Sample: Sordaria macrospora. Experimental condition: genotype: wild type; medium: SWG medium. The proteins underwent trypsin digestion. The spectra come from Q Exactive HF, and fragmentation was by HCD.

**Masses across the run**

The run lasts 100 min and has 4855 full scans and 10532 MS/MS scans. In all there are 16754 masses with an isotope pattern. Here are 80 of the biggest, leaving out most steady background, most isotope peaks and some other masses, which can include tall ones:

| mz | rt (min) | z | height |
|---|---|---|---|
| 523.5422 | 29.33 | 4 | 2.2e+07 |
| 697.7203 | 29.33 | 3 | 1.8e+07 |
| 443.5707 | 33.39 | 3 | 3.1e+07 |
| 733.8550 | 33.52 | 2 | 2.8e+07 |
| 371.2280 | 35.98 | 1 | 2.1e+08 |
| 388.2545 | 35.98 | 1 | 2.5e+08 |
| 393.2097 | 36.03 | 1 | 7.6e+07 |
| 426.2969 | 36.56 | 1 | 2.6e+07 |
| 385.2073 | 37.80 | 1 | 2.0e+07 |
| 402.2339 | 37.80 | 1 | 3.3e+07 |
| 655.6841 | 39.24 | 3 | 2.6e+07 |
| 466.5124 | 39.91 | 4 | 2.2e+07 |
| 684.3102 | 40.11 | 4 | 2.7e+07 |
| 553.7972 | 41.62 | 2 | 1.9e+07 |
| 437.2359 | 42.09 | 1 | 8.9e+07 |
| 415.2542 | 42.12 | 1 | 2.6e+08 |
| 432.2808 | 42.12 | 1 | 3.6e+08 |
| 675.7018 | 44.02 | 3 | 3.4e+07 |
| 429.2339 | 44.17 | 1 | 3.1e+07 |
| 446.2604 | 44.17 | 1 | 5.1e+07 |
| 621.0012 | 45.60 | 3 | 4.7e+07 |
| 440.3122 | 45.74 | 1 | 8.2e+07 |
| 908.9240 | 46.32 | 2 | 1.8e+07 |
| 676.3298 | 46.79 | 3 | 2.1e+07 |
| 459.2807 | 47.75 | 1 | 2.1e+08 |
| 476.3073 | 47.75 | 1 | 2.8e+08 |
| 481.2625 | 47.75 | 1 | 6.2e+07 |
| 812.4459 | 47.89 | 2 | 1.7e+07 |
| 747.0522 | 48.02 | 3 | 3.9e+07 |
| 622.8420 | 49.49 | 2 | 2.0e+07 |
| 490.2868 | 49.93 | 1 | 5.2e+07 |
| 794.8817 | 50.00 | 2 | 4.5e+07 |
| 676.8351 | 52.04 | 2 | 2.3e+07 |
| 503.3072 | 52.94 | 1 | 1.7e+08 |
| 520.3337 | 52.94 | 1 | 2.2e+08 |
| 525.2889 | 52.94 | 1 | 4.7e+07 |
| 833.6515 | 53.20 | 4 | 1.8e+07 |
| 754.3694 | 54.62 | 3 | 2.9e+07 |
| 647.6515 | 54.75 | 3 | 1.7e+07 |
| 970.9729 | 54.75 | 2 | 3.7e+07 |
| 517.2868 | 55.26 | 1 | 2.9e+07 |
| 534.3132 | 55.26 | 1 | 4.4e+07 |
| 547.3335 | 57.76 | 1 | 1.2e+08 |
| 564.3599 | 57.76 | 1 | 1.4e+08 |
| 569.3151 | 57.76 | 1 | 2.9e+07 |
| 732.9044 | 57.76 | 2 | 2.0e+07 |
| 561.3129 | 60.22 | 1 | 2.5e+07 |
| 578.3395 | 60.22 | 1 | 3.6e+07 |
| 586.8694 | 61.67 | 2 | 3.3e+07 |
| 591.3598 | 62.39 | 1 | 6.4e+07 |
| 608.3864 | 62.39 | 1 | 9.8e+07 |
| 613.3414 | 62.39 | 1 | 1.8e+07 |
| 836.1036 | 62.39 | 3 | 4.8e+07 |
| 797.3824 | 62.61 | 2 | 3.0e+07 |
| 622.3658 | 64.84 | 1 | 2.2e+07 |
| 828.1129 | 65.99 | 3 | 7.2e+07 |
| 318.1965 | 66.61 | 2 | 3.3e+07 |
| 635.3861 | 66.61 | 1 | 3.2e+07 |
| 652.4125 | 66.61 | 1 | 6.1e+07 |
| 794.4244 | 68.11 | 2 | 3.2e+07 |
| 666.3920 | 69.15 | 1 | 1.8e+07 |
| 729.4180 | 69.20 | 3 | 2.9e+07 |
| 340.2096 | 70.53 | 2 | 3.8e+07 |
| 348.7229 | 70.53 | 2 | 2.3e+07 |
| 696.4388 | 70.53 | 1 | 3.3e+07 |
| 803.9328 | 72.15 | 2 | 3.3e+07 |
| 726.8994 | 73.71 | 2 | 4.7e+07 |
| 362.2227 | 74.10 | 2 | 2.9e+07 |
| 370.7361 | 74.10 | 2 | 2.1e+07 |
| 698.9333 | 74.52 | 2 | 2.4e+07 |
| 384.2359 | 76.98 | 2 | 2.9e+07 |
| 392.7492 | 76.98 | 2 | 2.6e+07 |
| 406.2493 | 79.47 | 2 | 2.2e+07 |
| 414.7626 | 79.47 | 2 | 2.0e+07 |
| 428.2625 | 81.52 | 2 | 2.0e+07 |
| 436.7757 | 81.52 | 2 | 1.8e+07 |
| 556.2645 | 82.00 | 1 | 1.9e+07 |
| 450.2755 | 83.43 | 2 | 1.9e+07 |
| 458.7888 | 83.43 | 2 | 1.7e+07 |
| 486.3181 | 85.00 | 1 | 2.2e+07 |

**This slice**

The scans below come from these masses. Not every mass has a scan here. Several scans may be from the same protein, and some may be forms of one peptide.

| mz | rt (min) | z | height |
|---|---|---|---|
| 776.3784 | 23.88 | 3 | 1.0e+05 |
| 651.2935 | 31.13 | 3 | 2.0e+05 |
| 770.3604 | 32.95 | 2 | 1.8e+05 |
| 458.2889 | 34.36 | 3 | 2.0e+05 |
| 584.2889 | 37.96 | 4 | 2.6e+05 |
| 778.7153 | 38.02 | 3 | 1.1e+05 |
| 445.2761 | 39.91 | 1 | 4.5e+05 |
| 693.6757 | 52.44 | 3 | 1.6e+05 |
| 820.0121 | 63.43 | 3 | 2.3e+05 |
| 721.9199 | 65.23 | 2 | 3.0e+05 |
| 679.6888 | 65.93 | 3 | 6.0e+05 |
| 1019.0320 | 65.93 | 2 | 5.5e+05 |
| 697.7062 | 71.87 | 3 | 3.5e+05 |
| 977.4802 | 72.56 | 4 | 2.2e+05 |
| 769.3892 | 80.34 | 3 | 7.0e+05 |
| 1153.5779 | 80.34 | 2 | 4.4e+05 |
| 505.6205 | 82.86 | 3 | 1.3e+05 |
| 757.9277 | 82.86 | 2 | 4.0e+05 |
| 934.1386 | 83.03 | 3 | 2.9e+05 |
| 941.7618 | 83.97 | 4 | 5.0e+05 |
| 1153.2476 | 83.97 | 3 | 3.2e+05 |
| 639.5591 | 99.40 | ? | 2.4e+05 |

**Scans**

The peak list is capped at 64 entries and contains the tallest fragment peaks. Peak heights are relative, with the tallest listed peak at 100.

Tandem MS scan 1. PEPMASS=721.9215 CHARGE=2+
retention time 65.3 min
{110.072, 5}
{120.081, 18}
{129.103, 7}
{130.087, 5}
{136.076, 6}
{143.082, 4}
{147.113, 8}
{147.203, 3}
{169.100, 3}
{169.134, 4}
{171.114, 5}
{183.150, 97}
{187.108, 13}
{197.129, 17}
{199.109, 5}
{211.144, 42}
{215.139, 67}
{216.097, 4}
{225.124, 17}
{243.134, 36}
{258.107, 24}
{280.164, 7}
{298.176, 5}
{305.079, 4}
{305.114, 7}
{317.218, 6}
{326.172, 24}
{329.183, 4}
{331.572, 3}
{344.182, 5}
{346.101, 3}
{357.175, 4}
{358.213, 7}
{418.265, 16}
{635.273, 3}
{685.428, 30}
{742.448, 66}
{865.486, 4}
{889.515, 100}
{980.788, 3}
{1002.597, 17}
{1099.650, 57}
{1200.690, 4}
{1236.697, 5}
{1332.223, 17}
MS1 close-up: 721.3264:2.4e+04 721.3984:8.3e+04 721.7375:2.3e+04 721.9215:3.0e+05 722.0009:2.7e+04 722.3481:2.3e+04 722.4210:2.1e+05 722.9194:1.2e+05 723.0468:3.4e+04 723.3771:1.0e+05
Best hit: ELTPIFGPGLTGLK
Conf.: 99%
Protein: Ubiquitin carboxyl-terminal hydrolase (SMACR_09023, A0A8S8ZXH7)
Fragment annotation:
889.52 → y9
183.15 → internal PI-CO
215.14 → a2
742.45 → y8
1099.65 → y11
211.14 → internal PI
243.13 → b2
685.43 → y7
326.17 → b3-H2O
120.08 → F immonium
1002.60 → y10
225.12 → b2-H2O
418.27 → y4
147.11 → y1
358.21 → internal PIF
129.10 → y1-H2O
317.22 → y3
344.18 → b3
130.09 → y1-NH3
199.11 → internal TP
171.11 → internal GL
1200.69 → y12
329.18 → internal GLTG

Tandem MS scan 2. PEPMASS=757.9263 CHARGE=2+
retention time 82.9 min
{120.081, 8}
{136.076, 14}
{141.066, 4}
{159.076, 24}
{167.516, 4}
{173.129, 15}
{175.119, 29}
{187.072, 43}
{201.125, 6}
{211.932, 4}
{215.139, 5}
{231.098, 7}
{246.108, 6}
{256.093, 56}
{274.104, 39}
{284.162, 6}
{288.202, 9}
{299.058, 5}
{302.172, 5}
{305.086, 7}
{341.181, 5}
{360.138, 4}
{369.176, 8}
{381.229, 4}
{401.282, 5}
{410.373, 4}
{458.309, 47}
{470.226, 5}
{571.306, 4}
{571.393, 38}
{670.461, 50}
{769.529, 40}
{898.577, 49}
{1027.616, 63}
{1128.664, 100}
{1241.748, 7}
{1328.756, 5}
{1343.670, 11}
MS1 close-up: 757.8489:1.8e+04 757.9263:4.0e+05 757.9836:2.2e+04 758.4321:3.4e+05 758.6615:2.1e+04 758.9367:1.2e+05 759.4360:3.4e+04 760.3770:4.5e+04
Best hit: DASLTEEVVLGLLR
Conf.: 99%
Protein: Serine/threonine-protein phosphatase 2A 56 kDa regulatory subunit (SMACR_02633, A0A8S9A3A6)
Fragment annotation:
1128.66 → y10
1027.62 → y9
256.09 → b3-H2O
670.46 → y6
898.58 → y8
458.31 → y4
187.07 → b2
769.53 → y7
274.10 → b3
571.39 → y5
175.12 → y1
159.08 → a2
173.13 → internal SL-CO
288.20 → y2
369.18 → b4-H2O
1241.75 → y11
231.10 → internal TE
284.16 → internal SLT-H2O
246.11 → a3
201.13 → internal SL
302.17 → internal SLT
215.14 → internal LT
470.23 → b5-H2O
360.14 → internal TEE

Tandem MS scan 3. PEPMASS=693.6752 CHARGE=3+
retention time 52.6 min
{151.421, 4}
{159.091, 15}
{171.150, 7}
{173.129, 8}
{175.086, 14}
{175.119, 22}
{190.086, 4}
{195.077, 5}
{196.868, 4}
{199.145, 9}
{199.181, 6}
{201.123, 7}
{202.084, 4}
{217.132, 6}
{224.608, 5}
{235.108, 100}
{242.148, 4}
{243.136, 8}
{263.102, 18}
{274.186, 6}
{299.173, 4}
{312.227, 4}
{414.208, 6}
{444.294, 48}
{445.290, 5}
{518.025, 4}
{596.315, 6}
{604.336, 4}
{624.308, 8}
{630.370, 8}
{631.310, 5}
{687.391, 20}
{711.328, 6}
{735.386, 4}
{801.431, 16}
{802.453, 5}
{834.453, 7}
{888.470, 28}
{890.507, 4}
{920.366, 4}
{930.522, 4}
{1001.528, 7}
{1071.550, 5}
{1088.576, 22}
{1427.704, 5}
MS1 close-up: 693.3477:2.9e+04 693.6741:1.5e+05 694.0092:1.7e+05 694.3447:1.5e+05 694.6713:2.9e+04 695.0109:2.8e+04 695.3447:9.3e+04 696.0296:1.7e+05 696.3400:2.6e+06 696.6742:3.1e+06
Best hit: none found

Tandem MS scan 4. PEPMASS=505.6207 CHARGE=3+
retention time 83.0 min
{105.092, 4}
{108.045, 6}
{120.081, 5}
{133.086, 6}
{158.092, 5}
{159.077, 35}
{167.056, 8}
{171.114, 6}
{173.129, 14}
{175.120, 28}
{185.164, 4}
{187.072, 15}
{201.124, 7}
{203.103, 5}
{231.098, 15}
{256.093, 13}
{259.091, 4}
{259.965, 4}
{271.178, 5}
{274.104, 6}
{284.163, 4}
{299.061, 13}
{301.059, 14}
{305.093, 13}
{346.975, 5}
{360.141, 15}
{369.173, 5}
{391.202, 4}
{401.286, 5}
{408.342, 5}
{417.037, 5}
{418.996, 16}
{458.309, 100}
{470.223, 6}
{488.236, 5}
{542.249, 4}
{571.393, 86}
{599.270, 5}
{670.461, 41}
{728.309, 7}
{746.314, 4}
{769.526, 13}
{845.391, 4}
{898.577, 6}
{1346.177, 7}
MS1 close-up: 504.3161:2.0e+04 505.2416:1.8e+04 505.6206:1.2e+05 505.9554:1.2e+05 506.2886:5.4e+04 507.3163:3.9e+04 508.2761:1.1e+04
The same neutral mass as scan 2, in a different charge state and at about the same time. Shared peaks include that scan's b2, b3, y1, y4, y5, y6, y7 and y8.
Best hit: DASLTEEVVLGLLR
Conf.: 99%
Protein: Serine/threonine-protein phosphatase 2A 56 kDa regulatory subunit (SMACR_02633, A0A8S9A3A6)
Fragment annotation:
458.31 → y4
571.39 → y5
670.46 → y6
159.08 → a2
175.12 → y1
360.14 → internal TEE
187.07 → b2
231.10 → internal TE
173.13 → internal SL-CO
256.09 → b3-H2O
769.53 → y7
728.31 → b7-H2O
201.12 → internal SL
470.22 → b5-H2O
898.58 → y8
274.10 → b3
171.11 → internal LG
158.09 → y1-NH3
369.17 → b4-H2O
271.18 → y2-NH3
599.27 → b6-H2O
488.24 → b5
203.10 → internal TE-CO
401.29 → y3
746.31 → b7
845.39 → b8
259.09 → internal EE

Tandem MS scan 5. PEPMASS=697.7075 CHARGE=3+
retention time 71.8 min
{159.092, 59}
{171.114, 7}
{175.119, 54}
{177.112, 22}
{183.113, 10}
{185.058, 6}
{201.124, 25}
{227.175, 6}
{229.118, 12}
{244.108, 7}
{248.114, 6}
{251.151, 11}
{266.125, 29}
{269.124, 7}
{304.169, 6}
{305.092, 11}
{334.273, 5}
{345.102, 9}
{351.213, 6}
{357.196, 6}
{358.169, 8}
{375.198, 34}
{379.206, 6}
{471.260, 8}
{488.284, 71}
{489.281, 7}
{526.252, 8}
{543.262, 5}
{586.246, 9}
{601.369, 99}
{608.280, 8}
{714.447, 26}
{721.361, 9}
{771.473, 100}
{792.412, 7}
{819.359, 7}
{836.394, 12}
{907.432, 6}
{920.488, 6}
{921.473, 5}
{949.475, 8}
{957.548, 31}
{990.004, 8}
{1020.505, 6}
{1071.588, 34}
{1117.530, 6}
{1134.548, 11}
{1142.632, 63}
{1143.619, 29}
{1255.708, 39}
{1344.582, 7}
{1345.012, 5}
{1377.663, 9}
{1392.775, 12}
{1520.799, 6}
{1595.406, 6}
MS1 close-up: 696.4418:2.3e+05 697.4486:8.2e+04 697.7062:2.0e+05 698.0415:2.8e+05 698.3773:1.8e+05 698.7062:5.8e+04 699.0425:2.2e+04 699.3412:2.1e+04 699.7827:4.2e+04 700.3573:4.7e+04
Best hit: IDDNLGAHLANWGIILAER
Conf.: 99%
Protein: Ubiquitin carboxyl-terminal hydrolase (SMACR_09023, A0A8S8ZXH7)
Fragment annotation:
771.47 → y7
601.37 → y5
488.28 → y4
1142.63 → y10
159.09 → W immonium
175.12 → y1
1255.71 → y11
375.20 → y3
1071.59 → y9
957.55 → y8
266.13 → internal GAH
714.45 → y6
201.12 → a2
1392.78 → y12
836.39 → b8
229.12 → b2
251.15 → internal HL
1134.55 → b11
345.10 → internal DDN
1377.66 → b13
949.48 → b9
358.17 → y3-NH3
471.26 → y4-NH3
171.11 → internal LG
819.36 → b8-NH3
244.11 → internal WG
379.21 → internal LGAH
227.18 → internal II
1117.53 → b11-NH3
1020.51 → b10
921.47 → a9

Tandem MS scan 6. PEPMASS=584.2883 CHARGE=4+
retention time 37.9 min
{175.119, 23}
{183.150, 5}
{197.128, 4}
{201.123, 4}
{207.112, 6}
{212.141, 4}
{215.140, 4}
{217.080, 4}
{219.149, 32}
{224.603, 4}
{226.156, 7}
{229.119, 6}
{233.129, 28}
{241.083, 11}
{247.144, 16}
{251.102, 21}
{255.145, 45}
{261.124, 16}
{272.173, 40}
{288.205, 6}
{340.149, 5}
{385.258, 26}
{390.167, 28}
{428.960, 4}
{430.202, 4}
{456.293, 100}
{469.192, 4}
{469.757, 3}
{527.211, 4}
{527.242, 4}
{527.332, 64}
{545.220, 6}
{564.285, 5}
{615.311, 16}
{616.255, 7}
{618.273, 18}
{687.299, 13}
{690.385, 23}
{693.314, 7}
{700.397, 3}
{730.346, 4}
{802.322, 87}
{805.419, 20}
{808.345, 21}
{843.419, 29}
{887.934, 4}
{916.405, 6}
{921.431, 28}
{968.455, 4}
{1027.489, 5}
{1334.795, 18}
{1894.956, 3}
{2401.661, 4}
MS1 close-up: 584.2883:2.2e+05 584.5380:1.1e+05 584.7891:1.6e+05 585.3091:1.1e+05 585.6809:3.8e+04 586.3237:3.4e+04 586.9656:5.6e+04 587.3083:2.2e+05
Best hit: KGEDDAADPKPYEIDYAALPR
Conf.: 99%
Protein: Uncharacterized protein (SMACR_02303, A0A8S8ZXE1)
Fragment annotation:
456.29 → y4
802.32 → b8
527.33 → y5
255.15 → y2-NH3
272.17 → y2
233.13 → internal PY-CO
390.17 → internal PYE
385.26 → y3
175.12 → y1
690.39 → y6
805.42 → y7
615.31 → internal PKPYE
261.12 → internal PY
687.30 → b7
616.26 → b6
226.16 → internal PK
545.22 → b5
229.12 → internal ID
1027.49 → b10
430.20 → b4
201.12 → internal ID-CO
527.21 → b5-H2O

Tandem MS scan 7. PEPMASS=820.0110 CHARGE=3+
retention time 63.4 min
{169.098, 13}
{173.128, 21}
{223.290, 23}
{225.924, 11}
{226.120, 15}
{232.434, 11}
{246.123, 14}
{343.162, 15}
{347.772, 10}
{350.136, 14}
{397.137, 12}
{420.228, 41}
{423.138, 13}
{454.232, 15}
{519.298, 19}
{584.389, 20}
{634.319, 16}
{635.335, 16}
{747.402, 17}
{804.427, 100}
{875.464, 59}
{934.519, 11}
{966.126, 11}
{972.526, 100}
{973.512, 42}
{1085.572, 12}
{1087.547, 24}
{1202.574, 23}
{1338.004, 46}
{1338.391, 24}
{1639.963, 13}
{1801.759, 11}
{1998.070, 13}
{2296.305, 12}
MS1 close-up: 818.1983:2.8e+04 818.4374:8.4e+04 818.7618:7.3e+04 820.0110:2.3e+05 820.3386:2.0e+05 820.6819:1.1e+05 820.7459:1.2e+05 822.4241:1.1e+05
Best hit: EDC[Carbamidomethyl]TQC[Carbamidomethyl]FDSIDDPAGLDVC[Carbamidomethyl]LK
Conf.: 90%
Protein: Ubiquitin carboxyl-terminal hydrolase (SMACR_09023, A0A8S8ZXH7)
Fragment annotation:
972.53 → y9
804.43 → y7
875.46 → y8
420.23 → y3
1087.55 → y10
1202.57 → y11
519.30 → y4
747.40 → y6
634.32 → y5
454.23 → internal PAGLD
226.12 → internal PAG
350.14 → internal FDS
169.10 → internal PA

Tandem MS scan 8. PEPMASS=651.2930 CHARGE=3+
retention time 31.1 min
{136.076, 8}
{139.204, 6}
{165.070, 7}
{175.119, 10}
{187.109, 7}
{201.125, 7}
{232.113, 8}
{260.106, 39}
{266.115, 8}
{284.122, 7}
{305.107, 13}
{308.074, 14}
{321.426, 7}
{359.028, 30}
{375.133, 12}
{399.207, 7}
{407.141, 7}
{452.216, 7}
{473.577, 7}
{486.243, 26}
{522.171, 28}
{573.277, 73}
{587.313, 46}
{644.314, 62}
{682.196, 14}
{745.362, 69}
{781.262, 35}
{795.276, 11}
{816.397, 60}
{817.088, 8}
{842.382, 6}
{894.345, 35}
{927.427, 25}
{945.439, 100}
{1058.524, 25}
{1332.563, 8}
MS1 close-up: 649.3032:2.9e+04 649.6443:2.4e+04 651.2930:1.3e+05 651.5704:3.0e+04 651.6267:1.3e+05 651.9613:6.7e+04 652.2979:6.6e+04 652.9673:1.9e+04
Best hit: VC[Carbamidomethyl]M[Oxidation]C[Carbamidomethyl]VDLIEATASSHSR
Conf.: 99%
Protein: ATP-dependent 6-phosphofructokinase (SMACR_01314, A0A8S8ZWE2)
Fragment annotation:
945.44 → y9
573.28 → y5
745.36 → y7
644.31 → y6
816.40 → y8
260.11 → b2
781.26 → b6
894.35 → b7
522.17 → internal M[Oxidation]C[Carbamidomethyl]VD
486.24 → y4
927.43 → y9-H2O
1058.52 → y10
308.07 → internal C[Carbamidomethyl]M[Oxidation]
375.13 → internal C[Carbamidomethyl]VD
175.12 → y1
232.11 → a2
407.14 → b3
399.21 → y3

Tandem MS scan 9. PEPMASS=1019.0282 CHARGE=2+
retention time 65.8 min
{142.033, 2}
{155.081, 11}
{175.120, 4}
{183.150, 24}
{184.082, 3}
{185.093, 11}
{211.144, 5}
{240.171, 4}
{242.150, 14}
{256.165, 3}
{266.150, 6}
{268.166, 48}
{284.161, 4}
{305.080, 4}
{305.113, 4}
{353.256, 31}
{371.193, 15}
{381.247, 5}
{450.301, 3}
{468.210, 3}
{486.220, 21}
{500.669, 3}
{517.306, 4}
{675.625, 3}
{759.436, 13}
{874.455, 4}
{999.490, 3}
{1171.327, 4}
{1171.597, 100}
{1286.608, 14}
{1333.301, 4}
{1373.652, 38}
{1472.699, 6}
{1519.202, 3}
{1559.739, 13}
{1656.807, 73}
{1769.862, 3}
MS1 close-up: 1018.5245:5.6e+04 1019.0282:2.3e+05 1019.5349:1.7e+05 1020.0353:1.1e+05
Best hit: LGPLPSVSDPAEDLETQLR
Conf.: 99%
Protein: Ubiquitin carboxyl-terminal hydrolase (SMACR_09023, A0A8S8ZXH7)
Fragment annotation:
1171.60 → y10
1656.81 → y15
268.17 → b3
1373.65 → y12
353.26 → a4
183.15 → internal PL-CO
486.22 → internal PSVSD
371.19 → internal PSVS
242.15 → internal QL
1286.61 → y11
1559.74 → y14
759.44 → y6
155.08 → internal GP
185.09 → internal PS
266.15 → internal PSV-H2O
1472.70 → y13
381.25 → b4
211.14 → internal PL
175.12 → y1
517.31 → y4
874.46 → y7
240.17 → a3
284.16 → internal PSV
1769.86 → y16

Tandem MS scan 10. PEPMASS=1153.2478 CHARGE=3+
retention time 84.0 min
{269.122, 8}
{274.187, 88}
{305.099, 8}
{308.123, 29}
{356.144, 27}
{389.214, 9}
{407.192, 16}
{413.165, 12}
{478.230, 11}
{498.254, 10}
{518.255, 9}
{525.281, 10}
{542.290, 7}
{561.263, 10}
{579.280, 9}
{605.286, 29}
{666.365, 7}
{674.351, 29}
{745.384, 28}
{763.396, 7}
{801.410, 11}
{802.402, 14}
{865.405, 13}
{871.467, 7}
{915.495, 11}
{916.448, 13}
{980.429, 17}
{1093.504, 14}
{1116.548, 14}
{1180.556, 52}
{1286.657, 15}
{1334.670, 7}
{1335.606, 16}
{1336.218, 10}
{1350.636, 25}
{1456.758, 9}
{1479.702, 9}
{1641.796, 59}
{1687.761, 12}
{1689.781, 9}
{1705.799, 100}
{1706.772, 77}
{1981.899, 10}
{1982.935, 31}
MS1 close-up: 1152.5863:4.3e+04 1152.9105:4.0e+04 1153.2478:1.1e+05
Best hit: SGYVATLAGLGVGASAVYLPEEGLSLDM[Oxidation]LSEDVR as its M+2 isotope
Conf.: 90%
Protein: ATP-dependent 6-phosphofructokinase (SMACR_01314, A0A8S8ZWE2)
Fragment annotation:
1705.80 → y15
274.19 → y2
1641.80 → y15-CH4SO
1180.56 → y10
605.29 → y5
674.35 → b7-H2O
308.12 → b3
745.38 → b8-H2O
356.14 → internal PEE
1350.64 → y12
980.43 → y8
407.19 → b4
1286.66 → b15-H2O
1116.55 → y10-CH4SO
802.40 → b9-H2O
1093.50 → y9
865.41 → y7
1687.76 → y15-H2O
413.17 → internal PEEG
478.23 → b5
915.50 → b10-H2O
801.41 → y7-CH4SO
561.26 → b6-H2O
1456.76 → b17-H2O
518.26 → y4
579.28 → b6
389.21 → y3
1479.70 → y13
763.40 → b8

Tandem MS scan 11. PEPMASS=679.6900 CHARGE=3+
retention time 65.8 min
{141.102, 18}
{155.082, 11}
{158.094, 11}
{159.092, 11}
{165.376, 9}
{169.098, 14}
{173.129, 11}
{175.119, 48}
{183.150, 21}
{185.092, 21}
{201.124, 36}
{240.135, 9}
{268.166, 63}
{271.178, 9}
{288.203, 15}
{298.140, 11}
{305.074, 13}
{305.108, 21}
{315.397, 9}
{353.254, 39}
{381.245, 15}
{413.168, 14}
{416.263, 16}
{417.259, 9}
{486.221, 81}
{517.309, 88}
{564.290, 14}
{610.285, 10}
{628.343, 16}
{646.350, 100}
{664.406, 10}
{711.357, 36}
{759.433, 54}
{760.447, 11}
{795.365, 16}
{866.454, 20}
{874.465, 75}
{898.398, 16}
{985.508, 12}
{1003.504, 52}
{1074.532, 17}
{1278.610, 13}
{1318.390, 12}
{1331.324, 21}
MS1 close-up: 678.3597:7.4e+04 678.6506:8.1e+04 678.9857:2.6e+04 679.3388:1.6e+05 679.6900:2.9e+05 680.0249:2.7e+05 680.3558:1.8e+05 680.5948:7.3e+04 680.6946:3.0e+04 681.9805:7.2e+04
The same neutral mass as scan 9, in a different charge state and at about the same time. Recurring here: scan 9's b3, b4, y1, y4, y6 and y7.
Best hit: LGPLPSVSDPAEDLETQLR
Conf.: 99%
Protein: Ubiquitin carboxyl-terminal hydrolase (SMACR_09023, A0A8S8ZXH7)
Fragment annotation:
646.35 → y5
517.31 → y4
486.22 → internal PSVSD
874.47 → y7
268.17 → b3
759.43 → y6
1003.50 → y8
175.12 → y1
353.25 → a4
185.09 → internal PS
866.45 → b9
141.10 → internal PA-CO
1074.53 → y9
416.26 → y3
628.34 → y5-H2O
381.25 → b4
288.20 → y2
169.10 → internal PA
413.17 → internal DPAE
1278.61 → b13
985.51 → y8-H2O
158.09 → y1-NH3
155.08 → internal GP
298.14 → internal PAE
664.41 → b7
271.18 → y2-NH3

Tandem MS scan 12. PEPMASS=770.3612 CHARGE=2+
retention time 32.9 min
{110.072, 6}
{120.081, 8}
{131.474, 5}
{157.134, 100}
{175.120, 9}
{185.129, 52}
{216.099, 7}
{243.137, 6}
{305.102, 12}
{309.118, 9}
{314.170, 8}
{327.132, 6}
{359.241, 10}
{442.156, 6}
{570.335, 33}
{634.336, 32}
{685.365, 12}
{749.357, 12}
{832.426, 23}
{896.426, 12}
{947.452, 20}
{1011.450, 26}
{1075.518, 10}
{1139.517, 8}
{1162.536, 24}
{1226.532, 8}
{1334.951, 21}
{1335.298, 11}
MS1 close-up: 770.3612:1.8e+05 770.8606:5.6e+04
Best hit: AIESQDFDGAM[Oxidation]ALR
Conf.: 99%
Protein: ATP-dependent 6-phosphofructokinase (SMACR_01314, A0A8S8ZWE2)
Fragment annotation:
157.13 → a2
185.13 → b2
570.34 → y6-CH4SO
634.34 → y6
1011.45 → y9
832.43 → y8-CH4SO
947.45 → y9-CH4SO
685.37 → y7-CH4SO
896.43 → y8
749.36 → y7
359.24 → y3
1075.52 → y10-CH4SO
175.12 → y1
314.17 → b3
120.08 → F immonium
1226.53 → y11
1139.52 → y10
216.10 → internal SQ

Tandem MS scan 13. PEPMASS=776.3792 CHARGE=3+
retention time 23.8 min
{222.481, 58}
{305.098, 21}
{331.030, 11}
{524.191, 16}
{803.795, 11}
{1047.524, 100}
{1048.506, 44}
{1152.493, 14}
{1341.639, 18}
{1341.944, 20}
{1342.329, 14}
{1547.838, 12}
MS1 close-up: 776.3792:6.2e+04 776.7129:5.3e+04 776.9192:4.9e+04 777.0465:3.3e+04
Best hit: [Acetyl]-SC[Carbamidomethyl]PHVGSANLSKPSPTNNVYR
Conf.: 60%
Competing matches: something unlisted (confidence 40%)
Protein: Ubiquitin carboxyl-terminal hydrolase (SMACR_09023, A0A8S8ZXH7), if the peptide is right
Fragment annotation:
1047.52 → y9
524.19 → b4
1152.49 → b11

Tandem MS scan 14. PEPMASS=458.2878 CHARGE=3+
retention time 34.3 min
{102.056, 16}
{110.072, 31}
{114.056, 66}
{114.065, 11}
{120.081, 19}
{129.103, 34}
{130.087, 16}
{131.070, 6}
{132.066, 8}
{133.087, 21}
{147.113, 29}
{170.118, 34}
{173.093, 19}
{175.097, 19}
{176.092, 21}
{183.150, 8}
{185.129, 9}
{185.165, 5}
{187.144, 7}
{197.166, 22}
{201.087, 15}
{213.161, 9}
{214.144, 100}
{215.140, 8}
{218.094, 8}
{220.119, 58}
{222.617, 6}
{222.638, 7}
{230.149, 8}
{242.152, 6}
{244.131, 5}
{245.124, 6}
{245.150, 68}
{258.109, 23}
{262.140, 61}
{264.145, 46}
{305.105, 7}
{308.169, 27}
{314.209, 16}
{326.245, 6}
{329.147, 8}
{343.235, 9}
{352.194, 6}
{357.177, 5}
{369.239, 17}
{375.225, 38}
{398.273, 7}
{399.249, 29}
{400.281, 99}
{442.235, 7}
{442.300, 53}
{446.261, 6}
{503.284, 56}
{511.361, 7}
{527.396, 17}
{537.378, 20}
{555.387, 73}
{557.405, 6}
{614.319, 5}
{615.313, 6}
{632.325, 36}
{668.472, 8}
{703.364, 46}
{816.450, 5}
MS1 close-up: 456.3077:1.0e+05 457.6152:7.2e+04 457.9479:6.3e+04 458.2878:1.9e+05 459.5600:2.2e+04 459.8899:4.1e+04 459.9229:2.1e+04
Best hit: KTIVIIAEGALDK as its M+2 isotope
Conf.: 90%
Protein: ATP-dependent 6-phosphofructokinase (SMACR_01314, A0A8S8ZWE2)
Fragment annotation:
555.39 → b5
262.14 → y2
503.28 → y5
442.30 → b4
703.36 → y7
375.23 → y3
632.33 → y6
129.10 → y1-H2O
147.11 → y1
258.11 → internal AEG
537.38 → b5-H2O
527.40 → a5
130.09 → y1-NH3
102.06 → E immonium
314.21 → internal TIV
343.24 → b3
230.15 → b2
668.47 → b6
329.15 → internal AEGA
326.25 → internal IVI
446.26 → y4
242.15 → internal GAL
816.45 → y8
357.18 → internal GALD
614.32 → y6-H2O
244.13 → y2-H2O

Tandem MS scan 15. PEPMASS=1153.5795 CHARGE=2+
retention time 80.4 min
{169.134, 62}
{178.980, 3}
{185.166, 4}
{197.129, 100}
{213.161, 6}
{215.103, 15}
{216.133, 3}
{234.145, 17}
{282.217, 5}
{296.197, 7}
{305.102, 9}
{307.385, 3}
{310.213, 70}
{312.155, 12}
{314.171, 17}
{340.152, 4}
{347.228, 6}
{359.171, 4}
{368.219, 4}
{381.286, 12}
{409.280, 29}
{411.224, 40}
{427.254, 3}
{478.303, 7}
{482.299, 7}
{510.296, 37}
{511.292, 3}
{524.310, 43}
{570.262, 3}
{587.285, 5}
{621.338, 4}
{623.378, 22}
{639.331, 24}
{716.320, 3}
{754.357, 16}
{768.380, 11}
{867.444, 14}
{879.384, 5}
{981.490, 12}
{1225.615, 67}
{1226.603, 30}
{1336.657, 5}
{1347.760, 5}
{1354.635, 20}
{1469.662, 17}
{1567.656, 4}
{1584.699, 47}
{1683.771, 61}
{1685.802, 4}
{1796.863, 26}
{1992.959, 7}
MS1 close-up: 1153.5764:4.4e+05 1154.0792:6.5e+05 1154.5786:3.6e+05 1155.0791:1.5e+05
Best hit: VDVPVIVDDEPFNLDEYLSK
Conf.: 99%
Protein: Ubiquitin carboxyl-terminal hydrolase (SMACR_09023, A0A8S8ZXH7)
Fragment annotation:
197.13 → internal VP
310.21 → internal PVI
1225.62 → y10
169.13 → internal VP-CO
1683.77 → y14
1584.70 → y13
524.31 → internal PVIVD
411.22 → b4
510.30 → b5
409.28 → internal VPVI
1796.86 → b16
639.33 → y5
623.38 → b6
1354.64 → y11
1469.66 → y12
314.17 → b3
234.15 → y2
754.36 → y6
215.10 → b2
867.44 → y7
981.49 → y8
312.16 → internal DVP
296.20 → internal VPV
1992.96 → y17
482.30 → a5
347.23 → y3
213.16 → internal VI
1336.66 → y11-H2O
587.29 → internal PFNLD
359.17 → internal PFN
185.17 → internal VI-CO
1567.66 → y13-NH3
716.32 → internal PFNLDE
427.25 → internal VIVD
216.13 → y2-H2O

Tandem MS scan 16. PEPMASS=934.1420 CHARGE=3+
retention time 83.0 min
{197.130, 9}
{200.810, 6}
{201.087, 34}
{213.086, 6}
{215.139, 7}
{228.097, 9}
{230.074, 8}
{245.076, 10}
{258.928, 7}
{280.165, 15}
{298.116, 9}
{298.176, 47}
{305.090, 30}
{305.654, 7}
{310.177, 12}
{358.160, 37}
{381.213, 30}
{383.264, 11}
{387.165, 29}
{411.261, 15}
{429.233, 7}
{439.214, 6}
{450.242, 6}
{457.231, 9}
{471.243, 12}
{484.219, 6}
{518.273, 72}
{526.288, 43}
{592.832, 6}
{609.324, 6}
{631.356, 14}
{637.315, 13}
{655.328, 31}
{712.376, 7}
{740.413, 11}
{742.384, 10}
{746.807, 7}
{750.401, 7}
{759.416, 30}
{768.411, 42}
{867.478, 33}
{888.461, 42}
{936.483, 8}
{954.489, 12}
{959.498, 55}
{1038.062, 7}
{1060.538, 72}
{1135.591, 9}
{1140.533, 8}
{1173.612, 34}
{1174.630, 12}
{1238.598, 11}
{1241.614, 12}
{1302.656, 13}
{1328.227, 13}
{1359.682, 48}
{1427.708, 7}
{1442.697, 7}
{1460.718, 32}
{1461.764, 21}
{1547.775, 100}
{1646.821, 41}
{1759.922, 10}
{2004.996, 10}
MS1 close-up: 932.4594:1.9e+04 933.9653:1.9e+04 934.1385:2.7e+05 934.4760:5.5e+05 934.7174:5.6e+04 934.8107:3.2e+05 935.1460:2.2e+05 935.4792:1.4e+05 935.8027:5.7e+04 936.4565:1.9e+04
Best hit: AEWPSLLDELVSTGELTAEQIHAYK
Conf.: 99%
Protein: ATP-dependent 6-phosphofructokinase (SMACR_01314, A0A8S8ZWE2)
Fragment annotation:
1547.78 → y14
1060.54 → y9
518.27 → y4
959.50 → y8
1359.68 → y12
298.18 → internal PSL
526.29 → internal PSLLD
888.46 → y7
1646.82 → y15
358.16 → internal LDE
1173.61 → y10
201.09 → b2
1460.72 → y13
655.33 → internal PSLLDE
381.21 → y3
759.42 → y6
387.17 → b3
280.17 → internal PSL-H2O
411.26 → internal PSLL
631.36 → y5
1302.66 → y11
471.24 → y8-H2O++
310.18 → y2
1759.92 → y16
742.38 → y6-NH3
245.08 → internal DE
197.13 → internal LT-H2O
457.23 → internal DELV
936.48 → y17-NH3++
429.23 → internal SLLD
215.14 → internal LT
484.22 → b4
450.24 → internal QIHA

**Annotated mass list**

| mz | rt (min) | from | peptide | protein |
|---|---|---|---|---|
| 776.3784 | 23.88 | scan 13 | [Acetyl]-SC[Carbamidomethyl]PHVGSANLSKPSPTNNVYR (uncertain) | Ubiquitin carboxyl-terminal hydrolase (A0A8S8ZXH7), if the peptide is right |
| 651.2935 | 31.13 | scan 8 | VC[Carbamidomethyl]M[Oxidation]C[Carbamidomethyl]VDLIEATASSHSR | ATP-dependent 6-phosphofructokinase (A0A8S8ZWE2) |
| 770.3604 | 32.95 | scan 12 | AIESQDFDGAM[Oxidation]ALR | ATP-dependent 6-phosphofructokinase (A0A8S8ZWE2) |
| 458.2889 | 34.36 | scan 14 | KTIVIIAEGALDK as its M+2 isotope | ATP-dependent 6-phosphofructokinase (A0A8S8ZWE2) |
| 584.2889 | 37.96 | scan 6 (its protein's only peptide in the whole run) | KGEDDAADPKPYEIDYAALPR | Uncharacterized protein (A0A8S8ZXE1) (rests on one peptide) |
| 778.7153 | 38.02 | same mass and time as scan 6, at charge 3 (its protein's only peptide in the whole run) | KGEDDAADPKPYEIDYAALPR | Uncharacterized protein (A0A8S8ZXE1) (rests on one peptide) |
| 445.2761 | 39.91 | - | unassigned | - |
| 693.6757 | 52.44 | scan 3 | unassigned | - |
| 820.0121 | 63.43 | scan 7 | EDC[Carbamidomethyl]TQC[Carbamidomethyl]FDSIDDPAGLDVC[Carbamidomethyl]LK | Ubiquitin carboxyl-terminal hydrolase (A0A8S8ZXH7) |
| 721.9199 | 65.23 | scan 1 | ELTPIFGPGLTGLK | Ubiquitin carboxyl-terminal hydrolase (A0A8S8ZXH7) |
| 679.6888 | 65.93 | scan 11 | LGPLPSVSDPAEDLETQLR | Ubiquitin carboxyl-terminal hydrolase (A0A8S8ZXH7) |
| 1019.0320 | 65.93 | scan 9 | LGPLPSVSDPAEDLETQLR | Ubiquitin carboxyl-terminal hydrolase (A0A8S8ZXH7) |
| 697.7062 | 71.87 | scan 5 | IDDNLGAHLANWGIILAER | Ubiquitin carboxyl-terminal hydrolase (A0A8S8ZXH7) |
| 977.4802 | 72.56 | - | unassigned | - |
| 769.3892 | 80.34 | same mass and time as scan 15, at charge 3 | VDVPVIVDDEPFNLDEYLSK | Ubiquitin carboxyl-terminal hydrolase (A0A8S8ZXH7) |
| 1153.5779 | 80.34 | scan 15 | VDVPVIVDDEPFNLDEYLSK | Ubiquitin carboxyl-terminal hydrolase (A0A8S8ZXH7) |
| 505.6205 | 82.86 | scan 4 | DASLTEEVVLGLLR | Serine/threonine-protein phosphatase 2A 56 kDa regulatory subunit (A0A8S9A3A6) |
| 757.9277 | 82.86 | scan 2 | DASLTEEVVLGLLR | Serine/threonine-protein phosphatase 2A 56 kDa regulatory subunit (A0A8S9A3A6) |
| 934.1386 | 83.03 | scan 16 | AEWPSLLDELVSTGELTAEQIHAYK | ATP-dependent 6-phosphofructokinase (A0A8S8ZWE2) |
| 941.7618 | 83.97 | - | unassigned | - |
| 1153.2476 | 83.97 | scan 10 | SGYVATLAGLGVGASAVYLPEEGLSLDM[Oxidation]LSEDVR as its M+2 isotope | ATP-dependent 6-phosphofructokinase (A0A8S8ZWE2) |
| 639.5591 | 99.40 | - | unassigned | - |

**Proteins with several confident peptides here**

- Scans 1, 5, 7, 9, 11 and 15: 5 peptides of Ubiquitin carboxyl-terminal hydrolase (SMACR_09023, A0A8S8ZXH7). These scans cover residues 23-43, 245-263, 292-305, 335-353 and 544-563 of its 788 residues. Scan 13 may belong here too.
- Scans 8, 10, 12, 14 and 16: 5 peptides of ATP-dependent 6-phosphofructokinase (SMACR_01314, A0A8S8ZWE2). These scans cover residues 178-202, 233-249, 305-317, 411-424 and 638-671 of its 844 residues.